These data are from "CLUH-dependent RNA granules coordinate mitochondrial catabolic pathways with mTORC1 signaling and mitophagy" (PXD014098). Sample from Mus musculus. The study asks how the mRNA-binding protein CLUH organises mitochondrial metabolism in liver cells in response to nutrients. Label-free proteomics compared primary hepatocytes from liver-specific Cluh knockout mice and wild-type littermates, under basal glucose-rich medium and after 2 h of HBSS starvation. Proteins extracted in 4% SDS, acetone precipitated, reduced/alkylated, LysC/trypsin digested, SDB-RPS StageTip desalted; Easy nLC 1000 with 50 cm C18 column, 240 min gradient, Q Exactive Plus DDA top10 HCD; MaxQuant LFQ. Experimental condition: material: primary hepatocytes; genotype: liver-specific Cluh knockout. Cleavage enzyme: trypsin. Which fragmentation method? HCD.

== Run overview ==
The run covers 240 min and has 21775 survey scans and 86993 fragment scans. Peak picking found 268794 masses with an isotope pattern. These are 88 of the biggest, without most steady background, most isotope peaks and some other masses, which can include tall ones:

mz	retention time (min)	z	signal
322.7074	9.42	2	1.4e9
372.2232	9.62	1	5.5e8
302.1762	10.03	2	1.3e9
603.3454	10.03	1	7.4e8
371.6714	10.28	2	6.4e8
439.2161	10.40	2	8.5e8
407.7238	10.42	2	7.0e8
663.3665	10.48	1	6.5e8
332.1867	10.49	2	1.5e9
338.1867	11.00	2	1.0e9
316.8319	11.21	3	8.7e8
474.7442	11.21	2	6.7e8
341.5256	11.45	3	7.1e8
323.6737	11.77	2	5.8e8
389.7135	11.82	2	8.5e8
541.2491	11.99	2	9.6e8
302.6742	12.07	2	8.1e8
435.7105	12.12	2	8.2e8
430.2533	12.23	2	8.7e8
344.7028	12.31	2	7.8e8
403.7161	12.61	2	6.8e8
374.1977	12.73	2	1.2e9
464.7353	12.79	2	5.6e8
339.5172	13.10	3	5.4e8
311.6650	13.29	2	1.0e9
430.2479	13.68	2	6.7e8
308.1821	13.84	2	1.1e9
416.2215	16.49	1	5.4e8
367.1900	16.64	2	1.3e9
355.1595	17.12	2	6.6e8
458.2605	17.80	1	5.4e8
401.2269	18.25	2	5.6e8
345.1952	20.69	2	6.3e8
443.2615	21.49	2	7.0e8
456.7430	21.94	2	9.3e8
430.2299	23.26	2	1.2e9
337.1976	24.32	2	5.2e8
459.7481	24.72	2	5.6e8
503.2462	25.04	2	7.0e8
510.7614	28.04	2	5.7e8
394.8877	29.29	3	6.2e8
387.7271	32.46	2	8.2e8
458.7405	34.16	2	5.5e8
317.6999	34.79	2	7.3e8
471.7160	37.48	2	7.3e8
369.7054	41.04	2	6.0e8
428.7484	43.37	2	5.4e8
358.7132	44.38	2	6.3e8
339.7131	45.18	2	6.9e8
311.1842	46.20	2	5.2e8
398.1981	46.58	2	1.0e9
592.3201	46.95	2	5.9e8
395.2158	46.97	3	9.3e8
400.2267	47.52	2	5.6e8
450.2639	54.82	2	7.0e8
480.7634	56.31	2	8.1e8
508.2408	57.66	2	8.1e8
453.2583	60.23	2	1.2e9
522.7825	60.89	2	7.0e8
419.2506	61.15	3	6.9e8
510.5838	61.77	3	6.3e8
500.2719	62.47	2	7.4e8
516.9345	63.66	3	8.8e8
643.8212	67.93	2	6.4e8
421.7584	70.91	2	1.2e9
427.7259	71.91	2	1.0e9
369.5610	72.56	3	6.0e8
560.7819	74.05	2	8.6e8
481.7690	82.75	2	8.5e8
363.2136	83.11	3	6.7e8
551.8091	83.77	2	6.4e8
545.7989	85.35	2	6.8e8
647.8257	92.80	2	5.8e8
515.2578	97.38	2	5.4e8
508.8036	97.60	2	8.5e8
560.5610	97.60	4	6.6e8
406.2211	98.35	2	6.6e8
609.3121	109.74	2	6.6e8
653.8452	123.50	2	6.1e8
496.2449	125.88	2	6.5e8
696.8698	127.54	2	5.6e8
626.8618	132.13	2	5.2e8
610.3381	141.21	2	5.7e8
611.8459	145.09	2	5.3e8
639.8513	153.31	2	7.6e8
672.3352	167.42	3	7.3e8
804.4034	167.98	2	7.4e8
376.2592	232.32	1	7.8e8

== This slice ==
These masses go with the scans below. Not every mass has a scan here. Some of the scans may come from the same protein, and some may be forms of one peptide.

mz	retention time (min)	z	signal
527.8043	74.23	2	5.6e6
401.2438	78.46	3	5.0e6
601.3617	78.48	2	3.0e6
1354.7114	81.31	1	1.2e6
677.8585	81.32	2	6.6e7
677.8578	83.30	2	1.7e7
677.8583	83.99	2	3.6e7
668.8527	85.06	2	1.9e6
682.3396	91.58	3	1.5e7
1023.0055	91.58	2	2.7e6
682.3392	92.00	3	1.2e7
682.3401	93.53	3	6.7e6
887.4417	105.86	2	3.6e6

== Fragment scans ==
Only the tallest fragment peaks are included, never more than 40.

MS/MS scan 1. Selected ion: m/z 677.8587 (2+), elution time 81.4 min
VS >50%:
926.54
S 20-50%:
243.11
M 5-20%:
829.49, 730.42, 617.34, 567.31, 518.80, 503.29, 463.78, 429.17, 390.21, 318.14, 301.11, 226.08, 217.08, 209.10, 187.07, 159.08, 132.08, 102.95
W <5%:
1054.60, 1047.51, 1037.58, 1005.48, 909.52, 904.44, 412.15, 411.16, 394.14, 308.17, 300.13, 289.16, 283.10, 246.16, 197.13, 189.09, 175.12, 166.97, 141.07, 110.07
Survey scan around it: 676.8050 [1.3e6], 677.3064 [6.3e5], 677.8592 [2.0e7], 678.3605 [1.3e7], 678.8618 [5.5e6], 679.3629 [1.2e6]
First choice: GQ(deam)NQPVLNITNR
Posterior probability: 0.98
Source protein: Carbamoyl-phosphate synthase [ammonia], mitochondrial (Cps1, Q8C196)
Peaks accounted for: 926.54 -> y8+ | 243.11 -> internal NQ | 730.42 -> y6+ | 617.34 -> y5+ | 187.07 -> b2+ | 301.11 -> b3+ | 390.21 -> y3+ | 463.78 -> y8++ | 829.49 -> y7+ | 429.17 -> b4+ | 503.29 -> y4+ | 159.08 -> a2+ | 518.80 -> y9-H2O++ | 412.15 -> b4-NH3+ | 411.16 -> b4-H2O+ | 1054.60 -> y9+ | 289.16 -> y2+ | 175.12 -> y1+ | 909.52 -> y8-NH3+ | 283.10 -> b3-H2O+ | 197.13 -> internal PV | 1037.58 -> y9-NH3+

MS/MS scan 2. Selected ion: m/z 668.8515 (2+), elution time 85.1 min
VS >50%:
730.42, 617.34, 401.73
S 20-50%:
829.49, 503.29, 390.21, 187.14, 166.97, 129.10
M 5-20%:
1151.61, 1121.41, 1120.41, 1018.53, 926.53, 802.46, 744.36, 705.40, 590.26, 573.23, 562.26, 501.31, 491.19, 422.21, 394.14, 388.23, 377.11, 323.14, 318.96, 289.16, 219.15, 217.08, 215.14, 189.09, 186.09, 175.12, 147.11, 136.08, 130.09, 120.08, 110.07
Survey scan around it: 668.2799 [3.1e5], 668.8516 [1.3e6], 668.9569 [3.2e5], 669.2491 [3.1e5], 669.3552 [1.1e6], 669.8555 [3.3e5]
Relative to scan 1, this peptide measures about 18.01 Da lighter. Recurring here: that scan's y1+, y2+, y3+, y4+, y5+, y6+ and y7+.
First choice: GQN(-nh3)QPVLNITNR
Posterior probability: 0.60
Alternatives: GQNQ(-nh3)PVLNITNR [0.15]
The site of the modification is ambiguous.
Source protein: Carbamoyl-phosphate synthase [ammonia], mitochondrial (Cps1, Q8C196), if the peptide is right
Fragments explained for the first candidate: 730.42 -> y6+ | 617.34 -> y5+ | 390.21 -> y3+ | 829.49 -> y7+ | 187.14 -> internal IT-CO | 503.29 -> y4+ | 394.14 -> b4-NH3+ | 491.19 -> b5-NH3+ | 590.26 -> b6-NH3+ | 175.12 -> y1+ | 289.16 -> y2+ | 215.14 -> internal IT | 186.09 -> b2+ | 422.21 -> internal N(-nh3)QPV | 323.14 -> internal N(-nh3)QP

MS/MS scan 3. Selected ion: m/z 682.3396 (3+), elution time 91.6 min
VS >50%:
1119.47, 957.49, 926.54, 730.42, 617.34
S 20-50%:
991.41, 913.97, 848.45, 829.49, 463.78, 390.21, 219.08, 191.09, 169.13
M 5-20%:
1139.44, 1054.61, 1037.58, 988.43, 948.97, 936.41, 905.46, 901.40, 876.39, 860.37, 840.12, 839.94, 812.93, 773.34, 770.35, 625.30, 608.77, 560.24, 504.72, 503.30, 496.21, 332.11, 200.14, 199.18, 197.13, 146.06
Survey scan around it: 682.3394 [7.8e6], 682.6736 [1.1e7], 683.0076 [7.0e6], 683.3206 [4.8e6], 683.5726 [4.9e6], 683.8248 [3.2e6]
Relative to scan 1, this peptide measures about 690.29 Da heavier. The peaks in common include scan 1's y3+, y4+, y5+, y6+, y7+, y8+, y8++ and y9+. Shifted by that mass: scan 1's b3+ to 991.41 (b9+ here), b4+ to 1119.47 (b10+ here).
First choice: MSMANRGQN(deam)QPVLNITNR
Posterior probability: 0.90
Source protein: Carbamoyl-phosphate synthase [ammonia], mitochondrial (Cps1, Q8C196)
Peaks accounted for: 926.54 -> y8+ | 730.42 -> y6+ | 617.34 -> y5+ | 957.49 -> y17++ | 1119.47 -> b10+ | 913.97 -> y16++ | 848.45 -> y15++ | 463.78 -> y8++ | 991.41 -> b9+ | 169.13 -> internal PV-CO | 829.49 -> y7+ | 191.09 -> a2+ | 219.08 -> b2+ | 390.21 -> y3+ | 812.93 -> y14++ | 197.13 -> internal PV | 876.39 -> b8+ | 948.97 -> y17-NH3++ | 560.24 -> b10++ | 503.30 -> y4+ | 608.77 -> b11++ | 1037.58 -> y9-NH3+ | 332.11 -> b3-H2O+ | 905.46 -> y16-NH3++ | 1054.61 -> y9+ | 496.21 -> b9++ | 839.94 -> y15-NH3++

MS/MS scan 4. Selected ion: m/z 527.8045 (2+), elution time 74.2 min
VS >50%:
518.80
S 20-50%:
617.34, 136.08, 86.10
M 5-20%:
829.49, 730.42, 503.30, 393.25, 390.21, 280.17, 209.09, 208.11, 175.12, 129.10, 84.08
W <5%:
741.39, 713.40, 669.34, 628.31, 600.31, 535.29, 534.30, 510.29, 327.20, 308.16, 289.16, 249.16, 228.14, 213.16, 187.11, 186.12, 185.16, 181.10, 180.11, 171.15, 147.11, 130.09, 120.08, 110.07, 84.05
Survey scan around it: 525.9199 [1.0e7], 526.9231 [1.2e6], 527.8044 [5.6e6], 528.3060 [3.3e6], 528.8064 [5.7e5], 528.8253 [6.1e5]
Against scan 1, this peptide measures about 300.11 Da lighter. Recurring here: that scan's y1+, y2+, y3+, y4+, y5+, y6+ and y7+.
First choice: QPVLNITNR
Posterior probability: 0.99
Source protein: Carbamoyl-phosphate synthase [ammonia], mitochondrial (Cps1, Q8C196)
Peaks accounted for: 518.80 -> parent-H2O++ | 86.10 -> imm L/I | 617.34 -> y5+ | 208.11 -> b2-H2O+ | 730.42 -> y6+ | 503.30 -> y4+ | 390.21 -> y3+ | 829.49 -> y7+ | 209.09 -> b2-NH3+ | 175.12 -> y1+ | 535.29 -> b5-NH3+ | 185.16 -> internal VL-CO | 600.31 -> y5-NH3+ | 713.40 -> y6-NH3+ | 289.16 -> y2+ | 308.16 -> b3-NH3+ | 84.05 -> imm Q-NH3 | 228.14 -> internal LN | 213.16 -> internal VL | 327.20 -> internal VLN

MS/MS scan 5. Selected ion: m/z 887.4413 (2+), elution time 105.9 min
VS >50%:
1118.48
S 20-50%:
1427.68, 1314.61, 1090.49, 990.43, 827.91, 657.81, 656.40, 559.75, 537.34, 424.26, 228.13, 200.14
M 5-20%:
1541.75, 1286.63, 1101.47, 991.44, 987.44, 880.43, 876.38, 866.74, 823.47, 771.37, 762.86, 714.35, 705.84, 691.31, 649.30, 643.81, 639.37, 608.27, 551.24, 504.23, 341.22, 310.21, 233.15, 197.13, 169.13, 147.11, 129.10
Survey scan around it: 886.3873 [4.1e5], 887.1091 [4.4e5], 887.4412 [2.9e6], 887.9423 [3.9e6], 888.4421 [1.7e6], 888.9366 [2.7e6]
First choice: MSMANRGQNQPVLNIT
Posterior probability: 0.99
Source protein: Carbamoyl-phosphate synthase [ammonia], mitochondrial (Cps1, Q8C196)
Peaks accounted for: 1118.48 -> b10+ | 228.13 -> internal LN | 1314.61 -> b12+ | 424.26 -> internal PVLN | 1427.68 -> b13+ | 657.81 -> b12++ | 559.75 -> b10++ | 827.91 -> b15++ | 200.14 -> internal LN-CO | 656.40 -> y6+ | 537.34 -> internal PVLNI | 1090.49 -> a10+ | 990.43 -> b9+ | 169.13 -> internal PV-CO | 608.27 -> b11++ | 771.37 -> b14++ | 197.13 -> internal PV | 876.38 -> b8+ | 551.24 -> b10-NH3++ | 1541.75 -> b14+ | 310.21 -> internal PVL | 341.22 -> internal LNI | 1101.47 -> b10-NH3+ | 714.35 -> b13++ | 649.30 -> b12-NH3++ | 639.37 -> y6-NH3+ | 762.86 -> b14-NH3++ | 691.31 -> b6+ | 705.84 -> b13-NH3++ | 233.15 -> y2+

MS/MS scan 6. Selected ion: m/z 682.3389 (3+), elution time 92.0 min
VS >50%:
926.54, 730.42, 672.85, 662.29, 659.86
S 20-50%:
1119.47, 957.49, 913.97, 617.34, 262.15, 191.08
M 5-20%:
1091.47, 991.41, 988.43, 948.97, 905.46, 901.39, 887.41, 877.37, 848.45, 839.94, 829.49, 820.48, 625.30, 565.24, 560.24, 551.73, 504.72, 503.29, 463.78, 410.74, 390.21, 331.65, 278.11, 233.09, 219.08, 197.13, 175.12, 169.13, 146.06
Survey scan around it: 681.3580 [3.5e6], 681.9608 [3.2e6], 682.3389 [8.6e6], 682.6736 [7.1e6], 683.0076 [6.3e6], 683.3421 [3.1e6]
Same precursor as scan 3 and at about the same time. A modification may sit on another residue here, which would move the fragments between the two sites. Shared peaks include that scan's y5+, y6+, y7+, y8+, y8++, y15++, y16++ and y17++.
First choice: MSMANRGQ(deam)NQPVLNITNR
Posterior probability: 0.55
Alternatives: MSMAN(deam)RGQNQPVLNITNR [0.35]
The site of the modification is ambiguous.
Source protein: Carbamoyl-phosphate synthase [ammonia], mitochondrial (Cps1, Q8C196)
Fragments explained for the first candidate: 926.54 -> y8+ | 730.42 -> y6+ | 617.34 -> y5+ | 957.49 -> y17++ | 913.97 -> y16++ | 1119.47 -> b10+ | 191.08 -> a2+ | 848.45 -> y15++ | 991.41 -> b9+ | 560.24 -> b10++ | 463.78 -> y8++ | 175.12 -> y1+ | 829.49 -> y7+ | 219.08 -> b2+ | 948.97 -> y17-NH3++ | 877.37 -> b8+ | 169.13 -> internal PV-CO | 390.21 -> y3+ | 905.46 -> y16-NH3++ | 503.29 -> y4+ | 551.73 -> b10-NH3++ | 839.94 -> y15-NH3++ | 197.13 -> internal PV | 1091.47 -> a10+

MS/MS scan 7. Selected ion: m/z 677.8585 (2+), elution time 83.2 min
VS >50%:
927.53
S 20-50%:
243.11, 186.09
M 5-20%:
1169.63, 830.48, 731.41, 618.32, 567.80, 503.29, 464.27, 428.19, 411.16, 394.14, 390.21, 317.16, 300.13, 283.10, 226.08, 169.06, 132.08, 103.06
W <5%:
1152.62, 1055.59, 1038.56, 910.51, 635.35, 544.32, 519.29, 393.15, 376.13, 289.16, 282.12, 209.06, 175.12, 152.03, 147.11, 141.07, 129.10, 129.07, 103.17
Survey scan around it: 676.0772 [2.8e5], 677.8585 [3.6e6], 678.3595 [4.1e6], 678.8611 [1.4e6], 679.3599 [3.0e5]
The same precursor as scan 1, but 2 min later. A modification may sit on another residue here, which would move the fragments between the two sites. Recurring here: scan 1's y1+, y2+, y3+ and y4+.
First choice: GQNQPVLN(deam)ITNR
Posterior probability: 0.99
Source protein: Carbamoyl-phosphate synthase [ammonia], mitochondrial (Cps1, Q8C196)
Peaks accounted for: 927.53 -> y8+ | 186.09 -> b2+ | 243.11 -> internal QN | 618.32 -> y5+ | 300.13 -> b3+ | 169.06 -> b2-NH3+ | 731.41 -> y6+ | 503.29 -> y4+ | 411.16 -> b4-NH3+ | 428.19 -> b4+ | 390.21 -> y3+ | 283.10 -> b3-NH3+ | 1169.63 -> y10+ | 830.48 -> y7+ | 464.27 -> y8++ | 519.29 -> y9-H2O++ | 1055.59 -> y9+ | 175.12 -> y1+ | 1038.56 -> y9-NH3+ | 282.12 -> b3-H2O+ | 289.16 -> y2+ | 910.51 -> y8-NH3+

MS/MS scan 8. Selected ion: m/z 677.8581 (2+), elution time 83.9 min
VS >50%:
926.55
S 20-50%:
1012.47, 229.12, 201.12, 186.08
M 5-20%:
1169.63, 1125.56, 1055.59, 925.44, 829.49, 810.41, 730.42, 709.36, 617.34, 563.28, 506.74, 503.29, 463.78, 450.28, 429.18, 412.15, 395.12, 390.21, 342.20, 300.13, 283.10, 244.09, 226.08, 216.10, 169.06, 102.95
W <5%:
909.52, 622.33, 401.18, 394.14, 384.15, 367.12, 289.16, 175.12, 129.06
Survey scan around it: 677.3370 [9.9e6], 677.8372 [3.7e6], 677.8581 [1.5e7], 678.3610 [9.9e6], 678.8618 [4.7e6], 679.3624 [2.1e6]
The same precursor as scan 7. A modification may sit on another residue here, which would move the fragments between the two sites. The peaks in common include that scan's b2+, b3+, y1+, y2+, y3+, y4+, y9+ and y10+.
First choice: GQNQ(deam)PVLNITNR
Posterior probability: 0.99
Source protein: Carbamoyl-phosphate synthase [ammonia], mitochondrial (Cps1, Q8C196)
Peaks accounted for: 926.55 -> y8+ | 186.08 -> b2+ | 730.42 -> y6+ | 244.09 -> internal NQ(deam) | 617.34 -> y5+ | 463.78 -> y8++ | 1169.63 -> y10+ | 412.15 -> b4-NH3+ | 169.06 -> b2-NH3+ | 300.13 -> b3+ | 390.21 -> y3+ | 429.18 -> b4+ | 1055.59 -> y9+ | 283.10 -> b3-NH3+ | 503.29 -> y4+ | 829.49 -> y7+ | 216.10 -> internal TN | 401.18 -> a4+ | 289.16 -> y2+ | 175.12 -> y1+ | 909.52 -> y8-NH3+

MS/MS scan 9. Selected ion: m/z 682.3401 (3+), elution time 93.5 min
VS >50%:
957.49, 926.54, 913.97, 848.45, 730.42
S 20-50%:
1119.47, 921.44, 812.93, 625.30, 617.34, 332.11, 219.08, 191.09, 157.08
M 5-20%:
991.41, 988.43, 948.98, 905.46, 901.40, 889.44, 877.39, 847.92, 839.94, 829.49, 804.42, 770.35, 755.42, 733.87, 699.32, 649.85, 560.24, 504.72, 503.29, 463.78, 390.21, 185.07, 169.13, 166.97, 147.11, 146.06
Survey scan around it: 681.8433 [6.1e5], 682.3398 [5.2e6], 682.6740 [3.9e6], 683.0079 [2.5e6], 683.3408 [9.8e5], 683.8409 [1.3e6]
Same precursor as scan 3, but 2 min later. A modification may sit on another residue here, which would move the fragments between the two sites. Shared peaks include that scan's y6+, y7+, y8+, y8++, y14++, y15++, y16++ and y17++.
First choice: MSMAN(deam)RGQNQPVLNITNR
Posterior probability: 0.85
Alternatives: MSMANRGQN(deam)QPVLNITNR [0.05]; MSMANRGQ(deam)NQPVLNITNR [0.05]
The site of the modification is ambiguous.
Source protein: Carbamoyl-phosphate synthase [ammonia], mitochondrial (Cps1, Q8C196)
Fragments explained for the first candidate: 926.54 -> y8+ | 957.49 -> y17++ | 730.42 -> y6+ | 848.45 -> y15++ | 913.97 -> y16++ | 617.34 -> y5+ | 812.93 -> y14++ | 191.09 -> a2+ | 219.08 -> b2+ | 1119.47 -> b10+ | 332.11 -> b3-H2O+ | 948.98 -> y17-NH3++ | 463.78 -> y8++ | 839.94 -> y15-NH3++ | 755.42 -> y13++ | 829.49 -> y7+ | 390.21 -> y3+ | 991.41 -> b9+ | 804.42 -> y14-NH3++ | 905.46 -> y16-NH3++ | 560.24 -> b10++ | 503.29 -> y4+

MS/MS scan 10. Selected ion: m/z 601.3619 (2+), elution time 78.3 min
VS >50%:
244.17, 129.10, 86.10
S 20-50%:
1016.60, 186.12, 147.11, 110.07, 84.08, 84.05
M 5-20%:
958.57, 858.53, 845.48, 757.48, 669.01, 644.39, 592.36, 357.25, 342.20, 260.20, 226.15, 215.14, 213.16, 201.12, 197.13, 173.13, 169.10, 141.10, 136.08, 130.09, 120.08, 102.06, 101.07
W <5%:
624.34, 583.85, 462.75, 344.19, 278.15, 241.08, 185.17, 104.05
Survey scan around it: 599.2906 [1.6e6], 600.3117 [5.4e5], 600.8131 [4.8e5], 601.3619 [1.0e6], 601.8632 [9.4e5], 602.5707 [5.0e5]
First choice: GKGTTITSVLPK
Posterior probability: 0.99
Source protein: Carbamoyl-phosphate synthase [ammonia], mitochondrial (Cps1, Q8C196)
Peaks accounted for: 129.10 -> y1-H2O+ | 244.17 -> y2+ | 86.10 -> imm L/I | 84.08 -> imm K-NH3 | 147.11 -> y1+ | 186.12 -> b2+ | 1016.60 -> y10+ | 130.09 -> y1-NH3+ | 215.14 -> internal TI | 226.15 -> y2-H2O+ | 197.13 -> internal TI-H2O | 858.53 -> y8+ | 357.25 -> y3+ | 958.57 -> b10+ | 845.48 -> b9+ | 644.39 -> y6+ | 592.36 -> parent-H2O++ | 213.16 -> internal VL | 169.10 -> b2-NH3+ | 757.48 -> y7+ | 185.17 -> internal VL-CO | 344.19 -> b4+

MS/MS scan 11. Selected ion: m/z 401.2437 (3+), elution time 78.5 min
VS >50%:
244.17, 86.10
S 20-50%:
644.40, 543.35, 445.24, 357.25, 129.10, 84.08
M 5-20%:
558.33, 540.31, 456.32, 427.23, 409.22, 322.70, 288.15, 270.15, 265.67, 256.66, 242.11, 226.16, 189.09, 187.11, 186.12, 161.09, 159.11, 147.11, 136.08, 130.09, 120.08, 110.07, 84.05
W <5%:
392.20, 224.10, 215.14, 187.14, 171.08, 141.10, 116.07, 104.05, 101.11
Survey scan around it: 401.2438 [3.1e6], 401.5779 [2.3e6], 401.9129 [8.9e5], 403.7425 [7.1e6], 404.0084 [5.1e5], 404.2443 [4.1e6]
Same neutral mass as scan 10, at another charge and at about the same time. Shared peaks include that scan's b2+, y1+, y2+, y3+ and y6+.
First choice: GKGTTITSVLPK
Posterior probability: 0.99
Source protein: Carbamoyl-phosphate synthase [ammonia], mitochondrial (Cps1, Q8C196)
Peaks accounted for: 86.10 -> imm L/I | 244.17 -> y2+ | 129.10 -> y1-H2O+ | 644.40 -> y6+ | 543.35 -> y5+ | 84.08 -> imm K-NH3 | 445.24 -> b5+ | 357.25 -> y3+ | 427.23 -> b5-H2O+ | 147.11 -> y1+ | 558.33 -> b6+ | 456.32 -> y4+ | 270.15 -> internal TSV-H2O | 226.16 -> y2-H2O+ | 288.15 -> internal TSV | 159.11 -> internal SV-CO | 186.12 -> b2+ | 540.31 -> b6-H2O+ | 161.09 -> internal TS-CO | 189.09 -> internal TS | 130.09 -> y1-NH3+ | 187.11 -> internal SV | 322.70 -> y6++ | 215.14 -> internal TI | 187.14 -> internal TI-CO | 171.08 -> internal TS-H2O | 101.11 -> imm K

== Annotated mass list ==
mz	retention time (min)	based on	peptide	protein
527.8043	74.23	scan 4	QPVLNITNR	Cps1
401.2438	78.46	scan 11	GKGTTITSVLPK	Cps1
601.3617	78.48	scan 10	GKGTTITSVLPK	Cps1
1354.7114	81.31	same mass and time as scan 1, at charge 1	GQ(deam)NQPVLNITNR	Cps1
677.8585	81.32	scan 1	GQ(deam)NQPVLNITNR	Cps1
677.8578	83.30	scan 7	GQNQPVLN(deam)ITNR	Cps1
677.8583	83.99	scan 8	GQNQ(deam)PVLNITNR	Cps1
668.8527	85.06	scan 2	GQN(-nh3)QPVLNITNR (uncertain)	Cps1, if the peptide is right
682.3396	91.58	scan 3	MSMANRGQN(deam)QPVLNITNR	Cps1
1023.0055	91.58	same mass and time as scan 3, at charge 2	MSMANRGQN(deam)QPVLNITNR	Cps1
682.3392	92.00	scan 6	MSMANRGQ(deam)NQPVLNITNR (site uncertain)	Cps1
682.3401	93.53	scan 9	MSMAN(deam)RGQNQPVLNITNR (site uncertain)	Cps1
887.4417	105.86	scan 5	MSMANRGQNQPVLNIT	Cps1

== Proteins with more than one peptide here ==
- Scans 1, 3, 4, 5, 6, 7, 8, 9, 10 and 11: 5 peptides of Carbamoyl-phosphate synthase [ammonia], mitochondrial (Cps1, Q8C196). These scans cover residues 311-328 and 401-412 of its 1500 residues. Scan 2 may belong here too.